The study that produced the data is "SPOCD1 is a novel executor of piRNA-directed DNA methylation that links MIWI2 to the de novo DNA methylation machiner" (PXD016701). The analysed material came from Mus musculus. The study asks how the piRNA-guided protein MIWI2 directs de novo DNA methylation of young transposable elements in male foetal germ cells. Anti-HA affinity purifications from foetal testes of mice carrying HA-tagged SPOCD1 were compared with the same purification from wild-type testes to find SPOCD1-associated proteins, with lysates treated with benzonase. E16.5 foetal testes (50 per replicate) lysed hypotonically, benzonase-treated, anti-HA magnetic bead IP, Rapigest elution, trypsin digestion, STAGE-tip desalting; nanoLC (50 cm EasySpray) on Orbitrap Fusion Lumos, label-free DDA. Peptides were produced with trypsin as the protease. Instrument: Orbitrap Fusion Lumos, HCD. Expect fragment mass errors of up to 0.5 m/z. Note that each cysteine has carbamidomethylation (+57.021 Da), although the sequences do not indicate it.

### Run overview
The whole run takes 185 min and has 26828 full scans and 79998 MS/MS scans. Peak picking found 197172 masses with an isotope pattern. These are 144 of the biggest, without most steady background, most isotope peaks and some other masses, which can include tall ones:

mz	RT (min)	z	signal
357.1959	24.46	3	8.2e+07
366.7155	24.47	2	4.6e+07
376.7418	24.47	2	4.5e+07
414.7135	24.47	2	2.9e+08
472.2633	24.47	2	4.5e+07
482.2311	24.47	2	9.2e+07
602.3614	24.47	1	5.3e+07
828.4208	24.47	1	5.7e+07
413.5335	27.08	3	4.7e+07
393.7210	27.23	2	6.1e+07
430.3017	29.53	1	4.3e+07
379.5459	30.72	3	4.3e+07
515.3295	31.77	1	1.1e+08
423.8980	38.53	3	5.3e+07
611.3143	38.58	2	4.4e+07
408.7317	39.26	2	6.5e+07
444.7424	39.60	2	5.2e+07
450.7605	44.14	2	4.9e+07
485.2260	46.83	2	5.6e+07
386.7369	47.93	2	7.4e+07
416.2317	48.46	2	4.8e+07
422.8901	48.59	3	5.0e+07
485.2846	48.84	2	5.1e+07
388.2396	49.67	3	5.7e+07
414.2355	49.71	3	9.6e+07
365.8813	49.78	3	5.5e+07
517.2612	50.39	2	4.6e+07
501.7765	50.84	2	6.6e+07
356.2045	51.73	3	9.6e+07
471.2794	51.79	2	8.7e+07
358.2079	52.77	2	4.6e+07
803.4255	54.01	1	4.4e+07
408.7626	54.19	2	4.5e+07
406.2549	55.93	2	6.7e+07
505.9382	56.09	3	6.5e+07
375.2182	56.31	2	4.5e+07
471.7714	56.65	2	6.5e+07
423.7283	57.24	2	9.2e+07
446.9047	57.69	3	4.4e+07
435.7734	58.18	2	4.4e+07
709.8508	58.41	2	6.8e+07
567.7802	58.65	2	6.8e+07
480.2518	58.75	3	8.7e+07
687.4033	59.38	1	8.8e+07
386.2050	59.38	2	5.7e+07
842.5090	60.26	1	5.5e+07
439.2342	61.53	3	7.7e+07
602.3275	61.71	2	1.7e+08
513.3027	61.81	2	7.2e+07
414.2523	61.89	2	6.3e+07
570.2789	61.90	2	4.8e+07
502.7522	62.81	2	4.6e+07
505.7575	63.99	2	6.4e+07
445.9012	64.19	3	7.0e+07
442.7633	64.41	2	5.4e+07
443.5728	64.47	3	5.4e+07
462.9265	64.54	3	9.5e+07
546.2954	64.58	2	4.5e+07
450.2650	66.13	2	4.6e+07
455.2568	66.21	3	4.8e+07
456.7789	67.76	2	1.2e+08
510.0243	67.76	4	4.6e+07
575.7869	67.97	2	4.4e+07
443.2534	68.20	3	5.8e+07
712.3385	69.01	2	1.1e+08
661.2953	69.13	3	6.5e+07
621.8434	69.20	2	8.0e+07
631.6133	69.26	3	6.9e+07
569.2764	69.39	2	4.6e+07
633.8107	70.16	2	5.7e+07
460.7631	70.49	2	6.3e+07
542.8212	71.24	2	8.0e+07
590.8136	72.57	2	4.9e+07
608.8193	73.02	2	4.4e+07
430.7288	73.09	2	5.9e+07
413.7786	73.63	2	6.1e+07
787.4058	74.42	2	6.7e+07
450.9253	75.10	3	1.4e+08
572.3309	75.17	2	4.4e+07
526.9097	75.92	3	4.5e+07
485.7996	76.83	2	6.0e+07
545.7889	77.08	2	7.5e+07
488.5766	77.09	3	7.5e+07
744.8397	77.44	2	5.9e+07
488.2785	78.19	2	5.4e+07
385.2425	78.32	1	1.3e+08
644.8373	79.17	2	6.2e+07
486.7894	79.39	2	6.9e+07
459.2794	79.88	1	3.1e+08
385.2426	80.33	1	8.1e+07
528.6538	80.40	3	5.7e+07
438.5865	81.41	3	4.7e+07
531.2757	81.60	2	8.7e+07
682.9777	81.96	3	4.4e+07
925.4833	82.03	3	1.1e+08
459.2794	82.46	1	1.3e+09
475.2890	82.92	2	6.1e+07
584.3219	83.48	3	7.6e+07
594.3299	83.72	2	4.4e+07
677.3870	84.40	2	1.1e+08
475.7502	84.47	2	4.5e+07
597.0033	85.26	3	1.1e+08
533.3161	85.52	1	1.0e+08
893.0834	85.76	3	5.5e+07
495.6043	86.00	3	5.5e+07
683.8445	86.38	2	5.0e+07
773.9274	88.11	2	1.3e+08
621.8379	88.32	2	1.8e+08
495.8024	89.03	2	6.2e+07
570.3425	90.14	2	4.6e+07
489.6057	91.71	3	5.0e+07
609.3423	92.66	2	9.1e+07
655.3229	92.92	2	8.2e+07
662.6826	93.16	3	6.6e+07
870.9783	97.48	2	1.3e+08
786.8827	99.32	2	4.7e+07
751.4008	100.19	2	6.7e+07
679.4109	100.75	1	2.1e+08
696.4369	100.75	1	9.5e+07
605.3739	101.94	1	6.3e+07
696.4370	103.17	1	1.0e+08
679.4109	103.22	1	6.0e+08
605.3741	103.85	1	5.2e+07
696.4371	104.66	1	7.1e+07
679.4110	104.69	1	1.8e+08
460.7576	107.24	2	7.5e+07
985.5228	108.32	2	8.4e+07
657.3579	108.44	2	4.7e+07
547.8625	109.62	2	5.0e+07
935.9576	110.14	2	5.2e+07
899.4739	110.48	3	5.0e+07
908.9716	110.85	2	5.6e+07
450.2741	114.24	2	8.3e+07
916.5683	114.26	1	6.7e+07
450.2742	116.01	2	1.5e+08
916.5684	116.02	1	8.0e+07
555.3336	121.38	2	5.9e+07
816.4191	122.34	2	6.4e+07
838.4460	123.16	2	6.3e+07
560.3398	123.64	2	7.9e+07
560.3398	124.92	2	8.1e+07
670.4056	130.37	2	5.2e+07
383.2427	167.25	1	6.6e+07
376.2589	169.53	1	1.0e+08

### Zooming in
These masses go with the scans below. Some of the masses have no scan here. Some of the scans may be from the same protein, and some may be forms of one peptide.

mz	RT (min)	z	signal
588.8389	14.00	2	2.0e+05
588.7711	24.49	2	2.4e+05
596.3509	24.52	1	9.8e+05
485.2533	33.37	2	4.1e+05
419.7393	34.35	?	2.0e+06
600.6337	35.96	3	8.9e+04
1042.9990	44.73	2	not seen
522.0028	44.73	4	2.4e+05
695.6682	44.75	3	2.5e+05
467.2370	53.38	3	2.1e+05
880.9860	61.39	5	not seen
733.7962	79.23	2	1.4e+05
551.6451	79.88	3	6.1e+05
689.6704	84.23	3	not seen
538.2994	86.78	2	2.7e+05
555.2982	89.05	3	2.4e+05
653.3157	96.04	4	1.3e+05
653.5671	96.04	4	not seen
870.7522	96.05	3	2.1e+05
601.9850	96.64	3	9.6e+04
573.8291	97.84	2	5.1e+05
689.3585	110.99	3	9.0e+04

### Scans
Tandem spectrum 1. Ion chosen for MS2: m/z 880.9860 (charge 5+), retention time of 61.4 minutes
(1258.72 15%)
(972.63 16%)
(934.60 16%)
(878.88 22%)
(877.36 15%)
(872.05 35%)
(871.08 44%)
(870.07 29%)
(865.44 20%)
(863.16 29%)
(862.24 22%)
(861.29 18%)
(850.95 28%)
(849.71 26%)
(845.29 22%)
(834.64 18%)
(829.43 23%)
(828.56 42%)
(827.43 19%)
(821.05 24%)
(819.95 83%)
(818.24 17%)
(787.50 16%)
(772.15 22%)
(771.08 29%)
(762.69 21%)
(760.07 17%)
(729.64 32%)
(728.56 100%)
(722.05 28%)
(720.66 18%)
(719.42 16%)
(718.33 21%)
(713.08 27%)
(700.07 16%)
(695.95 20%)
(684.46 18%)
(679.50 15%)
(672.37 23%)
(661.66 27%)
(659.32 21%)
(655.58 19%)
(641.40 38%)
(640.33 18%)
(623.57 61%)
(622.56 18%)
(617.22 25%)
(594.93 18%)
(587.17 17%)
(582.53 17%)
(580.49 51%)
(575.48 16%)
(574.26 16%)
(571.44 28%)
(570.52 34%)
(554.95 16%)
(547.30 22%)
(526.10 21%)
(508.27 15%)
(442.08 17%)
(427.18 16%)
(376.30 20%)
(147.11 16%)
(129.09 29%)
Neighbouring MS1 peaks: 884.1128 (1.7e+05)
Annotated peaks:
129.09: y1-H2O+
147.11: y1+
376.30: y3+
594.93: y9++
623.57: y10++
728.56: y12++
771.08: b15++
819.95: b24+++
828.56: b16++
865.44: b8-NH3+
877.36: p-H2O^5
878.88: b17++
972.63: y16++
1258.72: y22++
Interpretation: QEKPVNGEDKGDSGVDTQNSEGNADEEDPLGPNCYYDKTK as its M+1 isotope
Probability: 0.85
Source protein: Protein LSM14 homolog A (Lsm14a, Q8K2F8)

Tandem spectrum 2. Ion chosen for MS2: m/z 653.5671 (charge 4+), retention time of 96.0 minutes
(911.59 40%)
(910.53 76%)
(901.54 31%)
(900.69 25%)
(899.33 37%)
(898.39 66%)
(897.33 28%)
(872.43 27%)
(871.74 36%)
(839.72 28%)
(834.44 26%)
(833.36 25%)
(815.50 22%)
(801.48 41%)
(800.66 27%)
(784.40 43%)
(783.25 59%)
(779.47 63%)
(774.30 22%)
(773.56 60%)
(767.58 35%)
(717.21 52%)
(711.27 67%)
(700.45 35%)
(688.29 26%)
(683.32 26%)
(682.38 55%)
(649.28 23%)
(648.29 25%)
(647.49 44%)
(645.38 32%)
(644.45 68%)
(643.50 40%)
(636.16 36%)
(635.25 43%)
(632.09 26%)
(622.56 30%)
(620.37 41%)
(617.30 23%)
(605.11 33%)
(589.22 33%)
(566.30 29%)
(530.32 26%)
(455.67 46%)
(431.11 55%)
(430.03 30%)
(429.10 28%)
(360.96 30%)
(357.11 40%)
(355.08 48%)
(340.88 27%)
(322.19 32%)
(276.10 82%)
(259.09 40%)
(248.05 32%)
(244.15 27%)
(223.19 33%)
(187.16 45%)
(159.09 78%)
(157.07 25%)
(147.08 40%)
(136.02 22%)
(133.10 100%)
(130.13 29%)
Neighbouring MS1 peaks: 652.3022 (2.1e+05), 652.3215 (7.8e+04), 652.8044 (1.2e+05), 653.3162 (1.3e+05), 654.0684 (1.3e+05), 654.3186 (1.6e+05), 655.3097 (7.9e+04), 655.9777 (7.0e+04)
Annotated peaks:
130.13: y1-NH3+
147.08: y1+
159.09: immonium W
244.15: y4++
248.05: a2+
276.10: b2+
688.29: y18+++
700.45: y6+
717.21: y19+++
800.66: b13++ or y14++
897.33: b7+
910.53: y8+
911.59: y8+ iso1
Interpretation: DCWSTCSLSHDIHTPINVQVLK as its M+1 isotope
Probability: 0.99
Source protein: Zinc finger CCCH-type antiviral protein 1-like (Zc3hav1l, Q8BFR1)

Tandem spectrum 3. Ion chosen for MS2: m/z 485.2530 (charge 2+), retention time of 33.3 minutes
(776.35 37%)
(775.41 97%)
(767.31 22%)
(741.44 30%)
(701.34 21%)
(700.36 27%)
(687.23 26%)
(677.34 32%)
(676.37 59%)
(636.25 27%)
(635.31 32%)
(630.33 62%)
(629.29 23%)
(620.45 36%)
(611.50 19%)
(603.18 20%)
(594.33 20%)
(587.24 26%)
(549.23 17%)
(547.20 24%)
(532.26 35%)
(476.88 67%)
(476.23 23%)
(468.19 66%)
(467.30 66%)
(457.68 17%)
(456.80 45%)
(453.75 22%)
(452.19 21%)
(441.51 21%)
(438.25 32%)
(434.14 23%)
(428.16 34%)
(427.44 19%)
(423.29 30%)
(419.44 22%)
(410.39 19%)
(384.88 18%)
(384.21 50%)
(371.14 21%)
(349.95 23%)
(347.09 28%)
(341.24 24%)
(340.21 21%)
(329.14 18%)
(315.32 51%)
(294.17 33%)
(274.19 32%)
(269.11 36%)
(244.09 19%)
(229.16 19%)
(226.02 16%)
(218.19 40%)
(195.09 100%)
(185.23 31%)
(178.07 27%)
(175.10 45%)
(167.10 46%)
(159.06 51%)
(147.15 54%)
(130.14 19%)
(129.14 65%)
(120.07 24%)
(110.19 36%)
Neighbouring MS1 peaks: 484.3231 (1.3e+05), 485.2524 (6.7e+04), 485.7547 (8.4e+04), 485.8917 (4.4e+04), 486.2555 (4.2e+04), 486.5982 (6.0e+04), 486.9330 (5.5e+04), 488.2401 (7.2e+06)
Annotated peaks:
110.19: immonium H
129.14: y1-H2O+
147.15: y1+
167.10: a2+
195.09: b2+
218.19: y2+
274.19: y5++
294.17: b3+
347.09: y3+
423.29: b4+
434.14: y4+
456.80: y8++
476.23: p-H2O++
547.20: y5+
676.37: y6+
677.34: y6+ iso1
775.41: y7+
776.35: y7+ iso1
Interpretation: GHVELSEAK
Probability: 0.99
Source protein: Zinc finger CCCH-type antiviral protein 1-like (Zc3hav1l, Q8BFR1)

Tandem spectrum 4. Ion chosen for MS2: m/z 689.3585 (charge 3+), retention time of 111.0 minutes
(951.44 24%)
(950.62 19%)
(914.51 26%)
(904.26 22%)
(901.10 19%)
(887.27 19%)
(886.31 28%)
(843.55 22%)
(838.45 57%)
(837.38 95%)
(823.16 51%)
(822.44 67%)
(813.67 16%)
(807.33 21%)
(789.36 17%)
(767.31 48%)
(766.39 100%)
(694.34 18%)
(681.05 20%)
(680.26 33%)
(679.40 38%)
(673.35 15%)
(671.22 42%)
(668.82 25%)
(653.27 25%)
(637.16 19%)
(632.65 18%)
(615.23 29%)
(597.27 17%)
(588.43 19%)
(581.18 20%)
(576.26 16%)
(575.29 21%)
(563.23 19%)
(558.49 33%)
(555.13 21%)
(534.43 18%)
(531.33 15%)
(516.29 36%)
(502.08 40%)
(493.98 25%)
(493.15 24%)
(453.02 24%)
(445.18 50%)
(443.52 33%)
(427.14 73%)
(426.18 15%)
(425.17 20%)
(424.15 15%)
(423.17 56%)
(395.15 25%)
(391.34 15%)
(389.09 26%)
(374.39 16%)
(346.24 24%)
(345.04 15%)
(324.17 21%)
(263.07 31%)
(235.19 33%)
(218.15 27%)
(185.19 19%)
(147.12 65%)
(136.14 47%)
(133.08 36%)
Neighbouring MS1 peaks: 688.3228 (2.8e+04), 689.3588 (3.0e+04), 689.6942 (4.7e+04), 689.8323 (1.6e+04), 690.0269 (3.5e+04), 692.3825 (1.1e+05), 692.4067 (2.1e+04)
Annotated peaks:
136.14: immonium Y
147.12: y1+
218.15: y2+
235.19: a2+
263.07: b2+
346.24: y3+
395.15: a3+
423.17: b3+
424.15: b3+ iso1
445.18: y4+
502.08: b9++
516.29: y5+
615.23: b11++
679.40: y6+
694.34: b13++
766.39: y7+
767.31: y7+ iso1
789.36: a7+
822.44: y16++
837.38: y8+
838.45: y8+ iso1
950.62: y9+
951.44: b18-H2O++
Interpretation: VYCPPEASVLLASYAVQAK
Probability: 0.99
Source protein: Merlin (Nf2, P46662)

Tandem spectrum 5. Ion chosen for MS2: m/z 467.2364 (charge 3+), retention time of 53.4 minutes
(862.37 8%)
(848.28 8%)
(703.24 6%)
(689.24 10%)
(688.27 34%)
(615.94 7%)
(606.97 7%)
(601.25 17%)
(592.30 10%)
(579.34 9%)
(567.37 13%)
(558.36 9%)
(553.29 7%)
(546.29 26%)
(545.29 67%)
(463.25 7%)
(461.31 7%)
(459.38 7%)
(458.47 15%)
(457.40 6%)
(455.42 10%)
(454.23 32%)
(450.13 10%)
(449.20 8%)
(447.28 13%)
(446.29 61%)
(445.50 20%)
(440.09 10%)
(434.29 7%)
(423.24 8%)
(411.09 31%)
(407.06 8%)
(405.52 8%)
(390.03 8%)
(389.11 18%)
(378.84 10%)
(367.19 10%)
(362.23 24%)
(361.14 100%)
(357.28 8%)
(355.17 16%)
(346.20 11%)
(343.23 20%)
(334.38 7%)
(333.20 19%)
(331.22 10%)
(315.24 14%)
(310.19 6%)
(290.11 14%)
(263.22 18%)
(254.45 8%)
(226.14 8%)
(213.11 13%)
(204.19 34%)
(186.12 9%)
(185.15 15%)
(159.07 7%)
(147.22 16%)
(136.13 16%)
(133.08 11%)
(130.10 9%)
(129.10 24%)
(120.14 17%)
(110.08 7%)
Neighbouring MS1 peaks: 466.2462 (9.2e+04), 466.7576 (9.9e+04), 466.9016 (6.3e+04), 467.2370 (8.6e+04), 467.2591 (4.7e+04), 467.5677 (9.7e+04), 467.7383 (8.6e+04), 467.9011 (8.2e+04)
Annotated peaks:
120.14: immonium F
129.10: y1-H2O+
147.22: y1+
331.22: b6++
343.23: y3-H2O+
361.14: y3+
362.23: y3+ iso1
411.09: b7++
579.34: y5+
Interpretation: M(ox)ADLTLCAFLTK
Probability: 0.98
Source protein: Zinc finger CCCH-type antiviral protein 1-like (Zc3hav1l, Q8BFR1)

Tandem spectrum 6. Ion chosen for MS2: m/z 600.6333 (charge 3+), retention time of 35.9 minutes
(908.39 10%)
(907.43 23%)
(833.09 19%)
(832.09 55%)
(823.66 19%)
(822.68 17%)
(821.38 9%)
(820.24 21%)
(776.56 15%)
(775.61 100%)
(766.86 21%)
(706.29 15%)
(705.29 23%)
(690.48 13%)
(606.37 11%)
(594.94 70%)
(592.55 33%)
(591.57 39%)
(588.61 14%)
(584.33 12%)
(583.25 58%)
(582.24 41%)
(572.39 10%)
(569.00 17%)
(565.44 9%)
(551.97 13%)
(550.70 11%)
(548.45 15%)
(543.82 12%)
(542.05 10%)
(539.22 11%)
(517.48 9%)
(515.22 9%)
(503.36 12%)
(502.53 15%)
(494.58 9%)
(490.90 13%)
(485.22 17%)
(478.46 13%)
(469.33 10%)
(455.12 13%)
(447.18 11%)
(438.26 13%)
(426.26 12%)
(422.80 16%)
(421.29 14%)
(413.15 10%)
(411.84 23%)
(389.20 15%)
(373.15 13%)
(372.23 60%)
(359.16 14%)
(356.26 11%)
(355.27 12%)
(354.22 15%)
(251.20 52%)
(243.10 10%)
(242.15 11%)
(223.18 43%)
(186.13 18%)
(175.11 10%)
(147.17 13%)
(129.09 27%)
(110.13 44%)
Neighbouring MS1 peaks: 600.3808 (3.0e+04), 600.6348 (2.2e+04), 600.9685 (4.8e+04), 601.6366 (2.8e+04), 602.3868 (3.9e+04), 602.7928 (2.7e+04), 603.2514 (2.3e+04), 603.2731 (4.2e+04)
Annotated peaks:
110.13: immonium H
147.17: y1+
223.18: a2+
251.20: b2+
354.22: b7++
372.23: y3-NH3+
373.15: y3-NH3+ iso1
389.20: y3+
411.84: b8++
421.29: b4+
447.18: b9++
478.46: b5+
490.90: b10++
517.48: y15+++ or y4+
548.45: b11++
591.57: b12++
594.94: p-H2O+++
606.37: b6+
690.48: y13++ or b7-NH3+
705.29: y6+
775.61: y15++
820.24: y7+
821.38: y7+ iso1
832.09: y16++
907.43: y8+
908.39: y8+ iso1
Interpretation: HLGLGKTDASDSTQNQK
Probability: 0.99
Source protein: Secreted frizzled-related protein 3 (Frzb, P97401)

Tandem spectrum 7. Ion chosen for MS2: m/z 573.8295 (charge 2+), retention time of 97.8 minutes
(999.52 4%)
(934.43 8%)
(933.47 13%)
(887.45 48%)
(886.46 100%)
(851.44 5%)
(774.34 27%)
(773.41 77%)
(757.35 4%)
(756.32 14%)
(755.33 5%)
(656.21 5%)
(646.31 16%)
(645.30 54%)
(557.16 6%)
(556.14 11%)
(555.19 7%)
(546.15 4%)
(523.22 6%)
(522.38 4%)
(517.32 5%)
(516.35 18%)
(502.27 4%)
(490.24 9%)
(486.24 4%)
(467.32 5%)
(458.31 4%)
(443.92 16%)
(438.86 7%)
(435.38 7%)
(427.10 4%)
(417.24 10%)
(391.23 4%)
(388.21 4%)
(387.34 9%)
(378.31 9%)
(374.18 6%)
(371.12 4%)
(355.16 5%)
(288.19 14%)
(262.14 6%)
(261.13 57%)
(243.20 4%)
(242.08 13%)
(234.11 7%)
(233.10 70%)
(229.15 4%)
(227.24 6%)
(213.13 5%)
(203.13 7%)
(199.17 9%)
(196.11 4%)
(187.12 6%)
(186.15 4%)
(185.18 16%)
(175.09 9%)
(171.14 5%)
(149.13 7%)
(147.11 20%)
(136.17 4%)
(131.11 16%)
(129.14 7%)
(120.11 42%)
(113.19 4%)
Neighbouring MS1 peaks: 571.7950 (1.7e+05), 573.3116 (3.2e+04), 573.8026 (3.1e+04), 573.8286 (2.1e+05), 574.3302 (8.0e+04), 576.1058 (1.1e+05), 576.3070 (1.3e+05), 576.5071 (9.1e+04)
Annotated peaks:
175.09: y1+
233.10: a2+
261.13: b2+
288.19: y2+
374.18: b3+
378.31: y6-H2O++
387.34: y6++
417.24: y3+
443.92: y7++
502.27: b4+
516.35: y4+
517.32: y4+ iso1
645.30: y5+
646.31: y5+ iso1
755.33: y6-H2O+
756.32: y6-NH3+
757.35: y6-NH3+ iso1
773.41: y6+
774.34: y6+ iso1
886.46: y7+
887.45: y7+ iso1
999.52: y8+
Interpretation: FLLQEVELR
Probability: 0.99
Source protein: Zinc finger CCCH-type antiviral protein 1-like (Zc3hav1l, Q8BFR1)

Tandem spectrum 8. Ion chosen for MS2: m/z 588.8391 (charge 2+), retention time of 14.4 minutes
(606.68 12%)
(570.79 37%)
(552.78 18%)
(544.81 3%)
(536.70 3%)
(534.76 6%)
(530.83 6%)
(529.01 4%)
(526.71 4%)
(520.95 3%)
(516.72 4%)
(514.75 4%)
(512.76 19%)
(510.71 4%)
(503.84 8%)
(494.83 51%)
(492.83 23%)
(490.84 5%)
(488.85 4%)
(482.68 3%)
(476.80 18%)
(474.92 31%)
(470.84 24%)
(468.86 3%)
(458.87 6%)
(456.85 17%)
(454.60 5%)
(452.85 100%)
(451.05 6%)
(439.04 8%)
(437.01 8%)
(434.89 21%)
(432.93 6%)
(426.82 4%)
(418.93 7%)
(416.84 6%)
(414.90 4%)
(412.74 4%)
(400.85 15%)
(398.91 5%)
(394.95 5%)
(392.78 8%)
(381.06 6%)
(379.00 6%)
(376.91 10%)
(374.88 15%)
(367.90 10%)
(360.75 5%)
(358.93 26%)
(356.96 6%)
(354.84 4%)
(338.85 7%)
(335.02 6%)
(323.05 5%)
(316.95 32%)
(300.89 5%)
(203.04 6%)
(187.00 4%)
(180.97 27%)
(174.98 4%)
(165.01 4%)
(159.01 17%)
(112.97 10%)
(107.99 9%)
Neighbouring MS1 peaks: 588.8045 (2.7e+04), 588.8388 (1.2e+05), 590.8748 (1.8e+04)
Annotated peaks: none
Interpretation: no confident match

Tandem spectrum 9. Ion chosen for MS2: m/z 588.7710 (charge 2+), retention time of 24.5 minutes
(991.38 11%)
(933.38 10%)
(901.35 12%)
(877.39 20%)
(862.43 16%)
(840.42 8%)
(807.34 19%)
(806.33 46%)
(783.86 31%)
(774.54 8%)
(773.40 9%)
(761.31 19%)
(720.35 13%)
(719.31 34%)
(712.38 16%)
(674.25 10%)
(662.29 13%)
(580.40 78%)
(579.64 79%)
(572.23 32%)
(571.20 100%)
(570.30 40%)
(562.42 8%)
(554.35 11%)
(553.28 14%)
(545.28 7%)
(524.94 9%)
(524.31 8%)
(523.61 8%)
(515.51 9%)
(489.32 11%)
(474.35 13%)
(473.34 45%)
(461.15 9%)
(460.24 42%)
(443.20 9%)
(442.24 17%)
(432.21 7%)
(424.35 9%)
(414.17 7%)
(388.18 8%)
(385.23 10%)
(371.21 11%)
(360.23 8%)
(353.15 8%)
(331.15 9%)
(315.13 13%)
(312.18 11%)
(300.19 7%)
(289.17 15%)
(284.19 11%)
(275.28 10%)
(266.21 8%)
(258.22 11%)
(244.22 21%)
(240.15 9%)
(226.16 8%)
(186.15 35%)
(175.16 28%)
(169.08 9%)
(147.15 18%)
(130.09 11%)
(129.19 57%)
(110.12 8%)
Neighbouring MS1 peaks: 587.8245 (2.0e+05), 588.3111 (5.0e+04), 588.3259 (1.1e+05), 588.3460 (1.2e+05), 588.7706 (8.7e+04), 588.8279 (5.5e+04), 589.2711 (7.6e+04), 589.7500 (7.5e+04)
Annotated peaks:
169.08: b2-NH3+
175.16: y1+
186.15: b2+
300.19: b3+
315.13: y3-H2O+
353.15: b4-H2O+
360.23: y8++
371.21: b4+
579.64: p-H2O++
662.29: y7+
719.31: y8+
720.35: y8+ iso1
806.33: y9+
807.34: y9+ iso1
877.39: y10+
991.38: y11+
Interpretation: GQNASGGNTGSAR
Probability: 0.99
Source protein: Fibronectin type-III domain-containing protein 3A (Fndc3a, Q8BX90)

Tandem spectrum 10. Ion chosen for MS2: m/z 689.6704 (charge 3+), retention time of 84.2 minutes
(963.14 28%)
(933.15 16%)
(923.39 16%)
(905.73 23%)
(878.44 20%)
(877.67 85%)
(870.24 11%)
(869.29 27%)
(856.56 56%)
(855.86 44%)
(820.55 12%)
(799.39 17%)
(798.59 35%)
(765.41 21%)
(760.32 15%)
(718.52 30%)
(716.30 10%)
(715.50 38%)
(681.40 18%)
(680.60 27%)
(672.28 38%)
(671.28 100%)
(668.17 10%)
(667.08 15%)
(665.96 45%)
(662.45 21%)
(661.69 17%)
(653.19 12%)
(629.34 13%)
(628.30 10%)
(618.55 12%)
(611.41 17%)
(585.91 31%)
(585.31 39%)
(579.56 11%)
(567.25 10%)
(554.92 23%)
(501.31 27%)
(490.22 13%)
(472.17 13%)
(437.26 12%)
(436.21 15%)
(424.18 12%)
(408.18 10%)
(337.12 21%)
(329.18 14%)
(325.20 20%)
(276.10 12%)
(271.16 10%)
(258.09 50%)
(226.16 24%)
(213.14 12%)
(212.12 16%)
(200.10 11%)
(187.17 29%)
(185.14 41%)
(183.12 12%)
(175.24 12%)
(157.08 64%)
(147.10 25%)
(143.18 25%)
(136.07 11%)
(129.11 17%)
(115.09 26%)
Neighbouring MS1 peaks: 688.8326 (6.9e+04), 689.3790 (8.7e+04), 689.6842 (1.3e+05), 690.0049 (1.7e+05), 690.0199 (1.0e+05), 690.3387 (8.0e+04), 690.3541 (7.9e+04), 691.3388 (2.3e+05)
Annotated peaks:
115.09: a2+
136.07: immonium Y
143.18: b2+
157.08: y1-H2O+
175.24: y1+
258.09: b3+
408.18: y10+++
472.17: b5+
501.31: y4+
554.92: y9++
611.41: y10++ or y5-H2O+
629.34: y5+
665.96: y17+++
718.52: y12++
760.32: y6+
798.59: y13++
855.86: y14++
905.73: y15++
923.39: y7+
963.14: y16++
Interpretation: AADVDCLTLGQYMQPTKR
Probability: 0.99
Source protein: Lipoyl synthase, mitochondrial (Lias, Q99M04)

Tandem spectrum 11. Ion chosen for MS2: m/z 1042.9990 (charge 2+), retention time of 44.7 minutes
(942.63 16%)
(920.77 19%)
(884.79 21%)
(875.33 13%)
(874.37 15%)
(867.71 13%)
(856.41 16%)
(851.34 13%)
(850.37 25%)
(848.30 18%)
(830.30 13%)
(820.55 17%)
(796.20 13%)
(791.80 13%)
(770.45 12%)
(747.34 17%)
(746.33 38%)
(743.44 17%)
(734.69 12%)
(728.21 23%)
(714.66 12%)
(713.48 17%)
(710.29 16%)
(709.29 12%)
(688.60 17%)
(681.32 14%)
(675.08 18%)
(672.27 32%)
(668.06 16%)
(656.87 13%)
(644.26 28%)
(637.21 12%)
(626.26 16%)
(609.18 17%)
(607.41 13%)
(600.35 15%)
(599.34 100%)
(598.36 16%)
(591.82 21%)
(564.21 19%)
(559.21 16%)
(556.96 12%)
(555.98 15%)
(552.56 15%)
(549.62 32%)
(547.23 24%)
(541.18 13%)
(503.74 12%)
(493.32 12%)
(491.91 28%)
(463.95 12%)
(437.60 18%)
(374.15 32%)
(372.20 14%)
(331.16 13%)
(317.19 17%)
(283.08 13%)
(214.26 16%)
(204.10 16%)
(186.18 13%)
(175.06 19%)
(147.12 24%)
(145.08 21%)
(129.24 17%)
Annotated peaks:
147.12: y1+
204.10: y2+
317.19: y3+
374.15: b3+ or y4+
599.34: y6+
600.35: y6+ iso1
746.33: b6+
747.34: b6+ iso1
856.41: y8+
Interpretation: MLEEKDHSASTEQPQGLGK
Probability: 0.99
Source protein: Zinc finger CCCH-type antiviral protein 1-like (Zc3hav1l, Q8BFR1)

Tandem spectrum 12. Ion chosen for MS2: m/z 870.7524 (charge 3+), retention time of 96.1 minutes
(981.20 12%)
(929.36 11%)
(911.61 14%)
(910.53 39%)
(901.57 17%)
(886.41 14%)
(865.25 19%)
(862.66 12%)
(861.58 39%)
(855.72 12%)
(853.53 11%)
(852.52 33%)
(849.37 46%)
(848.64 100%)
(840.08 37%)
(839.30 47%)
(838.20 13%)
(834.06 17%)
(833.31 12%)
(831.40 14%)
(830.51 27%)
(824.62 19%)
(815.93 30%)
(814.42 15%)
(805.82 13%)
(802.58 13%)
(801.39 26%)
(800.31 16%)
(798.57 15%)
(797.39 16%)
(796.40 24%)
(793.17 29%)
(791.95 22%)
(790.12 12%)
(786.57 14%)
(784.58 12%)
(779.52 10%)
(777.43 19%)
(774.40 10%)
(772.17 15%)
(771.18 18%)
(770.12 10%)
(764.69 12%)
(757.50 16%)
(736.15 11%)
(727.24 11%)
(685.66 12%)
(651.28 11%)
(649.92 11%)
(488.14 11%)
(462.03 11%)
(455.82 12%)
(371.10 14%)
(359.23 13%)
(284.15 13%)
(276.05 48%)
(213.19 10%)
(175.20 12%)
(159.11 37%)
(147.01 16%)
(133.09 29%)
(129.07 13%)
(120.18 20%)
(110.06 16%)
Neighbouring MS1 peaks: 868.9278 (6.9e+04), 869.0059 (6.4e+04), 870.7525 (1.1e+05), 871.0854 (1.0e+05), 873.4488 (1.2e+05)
Annotated peaks:
110.06: immonium H
129.07: y1-H2O+
147.01: y1+
159.11: immonium W
276.05: b2+
359.23: y3+
462.03: b3+
757.50: y13++
800.31: b13++
848.64: y15-H2O++
910.53: y8+
911.61: y8+ iso1
981.20: y17++
Interpretation: DCWSTCSLSHDIHTPINVQVLK
Probability: 0.90
Source protein: Zinc finger CCCH-type antiviral protein 1-like (Zc3hav1l, Q8BFR1)

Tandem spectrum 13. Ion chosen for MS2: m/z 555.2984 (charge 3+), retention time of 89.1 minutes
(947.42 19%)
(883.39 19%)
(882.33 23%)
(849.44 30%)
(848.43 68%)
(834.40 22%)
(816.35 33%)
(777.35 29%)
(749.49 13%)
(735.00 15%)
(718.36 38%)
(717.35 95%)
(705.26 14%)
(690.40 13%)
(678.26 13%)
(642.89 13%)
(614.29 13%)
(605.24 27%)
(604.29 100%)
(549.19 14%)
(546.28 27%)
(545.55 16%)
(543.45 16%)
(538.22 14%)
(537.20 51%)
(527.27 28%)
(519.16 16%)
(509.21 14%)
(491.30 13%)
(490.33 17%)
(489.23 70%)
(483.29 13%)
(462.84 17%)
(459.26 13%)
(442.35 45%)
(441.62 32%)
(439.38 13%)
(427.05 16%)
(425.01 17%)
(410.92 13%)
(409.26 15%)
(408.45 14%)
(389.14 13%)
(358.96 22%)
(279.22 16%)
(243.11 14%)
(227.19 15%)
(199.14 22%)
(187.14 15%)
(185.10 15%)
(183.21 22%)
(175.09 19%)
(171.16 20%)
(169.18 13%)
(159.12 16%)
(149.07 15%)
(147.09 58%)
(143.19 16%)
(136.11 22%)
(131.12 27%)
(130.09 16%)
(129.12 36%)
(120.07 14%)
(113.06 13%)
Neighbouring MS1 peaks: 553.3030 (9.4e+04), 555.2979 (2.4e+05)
Annotated peaks:
136.11: immonium Y
159.12: immonium W
171.16: b2+
175.09: y1+
389.14: b7++
425.01: b8++
489.23: y3+
490.33: y3+ iso1
527.27: b5+
604.29: y4+
605.24: y4+ iso1
614.29: b6+
717.35: y5+
718.36: y5+ iso1
777.35: b7+
816.35: y6+
848.43: b8+
849.44: b8+ iso1
947.42: b9+
Interpretation: VADKISYAVLDWQR
Probability: 0.99
Source protein: DNA polymerase epsilon catalytic subunit A (Pole, Q9WVF7)

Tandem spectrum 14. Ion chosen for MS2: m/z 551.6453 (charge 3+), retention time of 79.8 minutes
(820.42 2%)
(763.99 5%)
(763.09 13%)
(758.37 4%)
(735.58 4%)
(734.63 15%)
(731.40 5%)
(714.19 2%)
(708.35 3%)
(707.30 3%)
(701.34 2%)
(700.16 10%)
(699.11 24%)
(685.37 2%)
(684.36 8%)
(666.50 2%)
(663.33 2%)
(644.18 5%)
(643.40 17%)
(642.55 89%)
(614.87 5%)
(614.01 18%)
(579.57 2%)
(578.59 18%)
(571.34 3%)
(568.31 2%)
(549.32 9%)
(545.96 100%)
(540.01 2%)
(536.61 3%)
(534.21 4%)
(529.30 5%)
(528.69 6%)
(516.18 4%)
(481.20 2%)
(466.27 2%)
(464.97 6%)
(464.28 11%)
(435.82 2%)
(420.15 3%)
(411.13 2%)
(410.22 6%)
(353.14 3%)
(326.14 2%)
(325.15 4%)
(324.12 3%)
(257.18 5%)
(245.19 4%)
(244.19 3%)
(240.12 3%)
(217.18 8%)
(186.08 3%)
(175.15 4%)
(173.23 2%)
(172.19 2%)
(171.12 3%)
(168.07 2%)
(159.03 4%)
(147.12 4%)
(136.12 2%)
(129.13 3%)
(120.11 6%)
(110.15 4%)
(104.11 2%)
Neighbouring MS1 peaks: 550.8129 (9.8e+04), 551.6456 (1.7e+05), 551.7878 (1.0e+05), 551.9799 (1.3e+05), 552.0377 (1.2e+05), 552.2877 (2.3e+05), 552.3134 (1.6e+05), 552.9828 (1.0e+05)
Annotated peaks:
120.11: immonium F
175.15: y1+
186.08: b2+
257.18: b3+
464.28: y8++
545.96: p-H2O+++
578.59: y10++
614.01: y11++
642.55: y12++
699.11: y13++
734.63: y14++
763.09: y15++
Interpretation: QGALGAVEARPFLPAR
Probability: 0.99
Source protein: Zinc finger CCCH-type antiviral protein 1-like (Zc3hav1l, Q8BFR1)

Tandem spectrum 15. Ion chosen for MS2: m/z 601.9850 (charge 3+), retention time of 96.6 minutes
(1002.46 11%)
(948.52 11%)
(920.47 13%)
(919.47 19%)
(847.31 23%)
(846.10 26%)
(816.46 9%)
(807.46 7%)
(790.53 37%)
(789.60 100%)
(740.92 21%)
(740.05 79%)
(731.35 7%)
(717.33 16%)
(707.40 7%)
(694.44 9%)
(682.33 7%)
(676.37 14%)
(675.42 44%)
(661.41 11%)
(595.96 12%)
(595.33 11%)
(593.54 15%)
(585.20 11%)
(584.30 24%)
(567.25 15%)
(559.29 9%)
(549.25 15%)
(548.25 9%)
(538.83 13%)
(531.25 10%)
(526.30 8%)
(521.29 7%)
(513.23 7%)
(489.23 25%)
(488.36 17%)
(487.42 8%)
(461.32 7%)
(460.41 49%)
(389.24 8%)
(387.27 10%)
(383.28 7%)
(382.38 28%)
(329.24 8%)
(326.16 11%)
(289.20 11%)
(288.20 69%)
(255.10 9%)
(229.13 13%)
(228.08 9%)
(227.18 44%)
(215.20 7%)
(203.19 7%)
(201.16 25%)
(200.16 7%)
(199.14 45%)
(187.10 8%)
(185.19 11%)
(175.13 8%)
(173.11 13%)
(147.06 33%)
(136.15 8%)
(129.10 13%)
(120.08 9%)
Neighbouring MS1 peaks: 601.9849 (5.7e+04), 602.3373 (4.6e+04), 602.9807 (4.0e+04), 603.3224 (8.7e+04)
Annotated peaks:
120.08: immonium F
175.13: y1+
199.14: a2+
227.18: b2+
288.20: y2+
326.16: b3+
382.38: y6++
460.41: y4+
461.32: y4+ iso1
488.36: y8++
521.29: b9++
538.83: y9++
675.42: y11++
740.05: y12++
789.60: y13++
846.10: y14++
Interpretation: ILVECLTPDFRGDLR
Probability: 0.99
Source protein: Lipoyl synthase, mitochondrial (Lias, Q99M04)

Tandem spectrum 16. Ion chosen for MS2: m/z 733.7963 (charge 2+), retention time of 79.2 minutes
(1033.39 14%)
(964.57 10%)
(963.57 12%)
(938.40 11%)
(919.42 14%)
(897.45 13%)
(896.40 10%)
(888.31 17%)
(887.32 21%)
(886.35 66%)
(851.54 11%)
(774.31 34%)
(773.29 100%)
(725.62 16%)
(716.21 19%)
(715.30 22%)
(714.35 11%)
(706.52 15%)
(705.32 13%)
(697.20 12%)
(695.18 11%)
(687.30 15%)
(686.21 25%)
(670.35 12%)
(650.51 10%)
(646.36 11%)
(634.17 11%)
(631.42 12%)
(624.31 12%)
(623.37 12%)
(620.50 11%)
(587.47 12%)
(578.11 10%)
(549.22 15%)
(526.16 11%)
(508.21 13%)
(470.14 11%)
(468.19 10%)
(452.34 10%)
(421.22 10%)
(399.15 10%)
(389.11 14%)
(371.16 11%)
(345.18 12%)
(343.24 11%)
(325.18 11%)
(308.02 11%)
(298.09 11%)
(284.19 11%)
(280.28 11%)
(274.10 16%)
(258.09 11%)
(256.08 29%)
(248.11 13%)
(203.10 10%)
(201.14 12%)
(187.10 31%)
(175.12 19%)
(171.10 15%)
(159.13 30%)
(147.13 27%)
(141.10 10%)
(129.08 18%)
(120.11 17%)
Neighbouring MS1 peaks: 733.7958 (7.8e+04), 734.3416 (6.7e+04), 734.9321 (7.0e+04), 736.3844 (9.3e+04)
Annotated peaks:
120.11: immonium F
159.13: a2+
175.12: y1+
187.10: b2+
256.08: b3-H2O+
274.10: b3+
526.16: y4+
686.21: y5+
705.32: y11++
773.29: y6+
774.31: y6+ iso1
886.35: y7+
887.32: y7+ iso1
1033.39: y8+
Interpretation: GESCFLSCGYMR
Probability: 0.99
Source protein: Elongator complex protein 4 (Elp4, Q9ER73)

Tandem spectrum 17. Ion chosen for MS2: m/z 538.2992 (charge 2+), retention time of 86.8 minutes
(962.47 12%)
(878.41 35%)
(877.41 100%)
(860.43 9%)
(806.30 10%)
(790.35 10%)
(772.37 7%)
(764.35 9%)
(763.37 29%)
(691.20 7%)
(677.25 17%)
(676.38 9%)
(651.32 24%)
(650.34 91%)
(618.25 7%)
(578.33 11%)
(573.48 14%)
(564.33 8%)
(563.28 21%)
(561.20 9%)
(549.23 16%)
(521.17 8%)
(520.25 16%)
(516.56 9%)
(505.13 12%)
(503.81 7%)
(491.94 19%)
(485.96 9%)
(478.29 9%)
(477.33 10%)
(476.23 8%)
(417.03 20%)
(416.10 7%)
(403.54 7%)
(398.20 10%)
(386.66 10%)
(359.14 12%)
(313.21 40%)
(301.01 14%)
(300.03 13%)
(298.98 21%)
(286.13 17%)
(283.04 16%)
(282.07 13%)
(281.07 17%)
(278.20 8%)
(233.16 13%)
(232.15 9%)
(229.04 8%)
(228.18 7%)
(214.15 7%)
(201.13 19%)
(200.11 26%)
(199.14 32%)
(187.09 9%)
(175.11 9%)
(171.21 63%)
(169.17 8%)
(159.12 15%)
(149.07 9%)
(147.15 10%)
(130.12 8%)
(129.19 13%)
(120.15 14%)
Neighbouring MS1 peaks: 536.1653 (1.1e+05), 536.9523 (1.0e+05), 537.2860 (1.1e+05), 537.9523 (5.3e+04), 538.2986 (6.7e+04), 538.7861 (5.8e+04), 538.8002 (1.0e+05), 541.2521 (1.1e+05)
Annotated peaks:
171.21: a2+
175.11: y1+
199.14: b2+
214.15: y2-H2O+
232.15: y2+
313.21: b3+
398.20: a4+
476.23: y4+
563.28: y5+
564.33: y5+ iso1
650.34: y6+
651.32: y6+ iso1
763.37: y7+
764.35: y7+ iso1
860.43: y8-NH3+
877.41: y8+
878.41: y8+ iso1
Interpretation: VVNISSMLGR
Probability: 0.95
Source protein: D-beta-hydroxybutyrate dehydrogenase, mitochondrial (Bdh1, Q80XN0)

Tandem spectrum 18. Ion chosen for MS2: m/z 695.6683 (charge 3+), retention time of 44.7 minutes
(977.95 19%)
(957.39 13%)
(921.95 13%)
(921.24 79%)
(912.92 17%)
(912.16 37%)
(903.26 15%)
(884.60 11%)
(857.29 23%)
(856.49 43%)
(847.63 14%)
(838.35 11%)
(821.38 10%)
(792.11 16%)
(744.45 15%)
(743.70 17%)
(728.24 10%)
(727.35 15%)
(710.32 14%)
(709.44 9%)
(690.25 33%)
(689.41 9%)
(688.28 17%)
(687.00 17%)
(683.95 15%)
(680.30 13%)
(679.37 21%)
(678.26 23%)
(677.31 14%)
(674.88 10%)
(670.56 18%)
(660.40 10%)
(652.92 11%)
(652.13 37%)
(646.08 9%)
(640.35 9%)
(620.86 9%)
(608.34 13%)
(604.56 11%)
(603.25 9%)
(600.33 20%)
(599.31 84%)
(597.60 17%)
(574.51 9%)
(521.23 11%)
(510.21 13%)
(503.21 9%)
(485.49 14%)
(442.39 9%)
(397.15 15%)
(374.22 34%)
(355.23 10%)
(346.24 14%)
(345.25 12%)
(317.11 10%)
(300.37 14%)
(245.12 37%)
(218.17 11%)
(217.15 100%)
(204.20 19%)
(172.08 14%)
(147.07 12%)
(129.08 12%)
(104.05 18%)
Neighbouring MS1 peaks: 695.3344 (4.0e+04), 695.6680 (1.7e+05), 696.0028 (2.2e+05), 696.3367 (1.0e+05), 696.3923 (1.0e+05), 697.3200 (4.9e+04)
Same neutral mass as scan 11, in a different charge state and at about the same time. Shared peaks include that scan's y1+, y2+, y3+ and y6+.
Annotated peaks:
104.05: immonium M
129.08: y1-H2O+
147.07: y1+
204.20: y2+
217.15: a2+
245.12: b2+
300.37: y6++
317.11: y3+
346.24: a3+
374.22: y4+ or b3+
442.39: b7++
503.21: b4+
521.23: b9++
599.31: y6+
600.33: y6+ iso1
652.13: y18+++
670.56: y13++
709.44: y7-H2O+
727.35: y7+
792.11: y15++
912.16: y17-H2O++
921.24: y17++
977.95: y18++
Interpretation: MLEEKDHSASTEQPQGLGK
Probability: 0.99
Source protein: Zinc finger CCCH-type antiviral protein 1-like (Zc3hav1l, Q8BFR1)

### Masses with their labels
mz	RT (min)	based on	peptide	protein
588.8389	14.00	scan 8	unknown	-
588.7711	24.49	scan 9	GQNASGGNTGSAR	Fndc3a
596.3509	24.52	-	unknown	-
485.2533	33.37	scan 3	GHVELSEAK	Zc3hav1l
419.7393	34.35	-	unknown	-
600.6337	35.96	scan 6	HLGLGKTDASDSTQNQK	Frzb
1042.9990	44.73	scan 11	MLEEKDHSASTEQPQGLGK	Zc3hav1l
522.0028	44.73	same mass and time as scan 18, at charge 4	MLEEKDHSASTEQPQGLGK	Zc3hav1l
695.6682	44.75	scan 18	MLEEKDHSASTEQPQGLGK	Zc3hav1l
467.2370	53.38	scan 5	M(ox)ADLTLCAFLTK	Zc3hav1l
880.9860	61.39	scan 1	QEKPVNGEDKGDSGVDTQNSEGNADEEDPLGPNCYYDKTK as its M+1 isotope	Lsm14a
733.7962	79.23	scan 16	GESCFLSCGYMR	Elp4
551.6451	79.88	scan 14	QGALGAVEARPFLPAR	Zc3hav1l
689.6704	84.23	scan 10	AADVDCLTLGQYMQPTKR	Lias
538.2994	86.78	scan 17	VVNISSMLGR	Bdh1
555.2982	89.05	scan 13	VADKISYAVLDWQR	Pole
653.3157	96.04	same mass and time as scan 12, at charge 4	DCWSTCSLSHDIHTPINVQVLK	Zc3hav1l
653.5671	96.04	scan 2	DCWSTCSLSHDIHTPINVQVLK as its M+1 isotope	Zc3hav1l
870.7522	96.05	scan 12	DCWSTCSLSHDIHTPINVQVLK	Zc3hav1l
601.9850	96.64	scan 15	ILVECLTPDFRGDLR	Lias
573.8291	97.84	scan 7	FLLQEVELR	Zc3hav1l
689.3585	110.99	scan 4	VYCPPEASVLLASYAVQAK	Nf2

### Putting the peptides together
- Scans 2, 3, 5, 7, 11, 12, 14 and 18: 6 peptides of Zinc finger CCCH-type antiviral protein 1-like (Zc3hav1l, Q8BFR1). These scans cover residues 1-12, 28-36, 49-57, 124-145 and 254-288 of its 296 residues.
- Scans 10 and 15: 2 peptides of Lipoyl synthase, mitochondrial (Lias, Q99M04). These scans cover residues 206-220 and 297-314 of its 373 residues.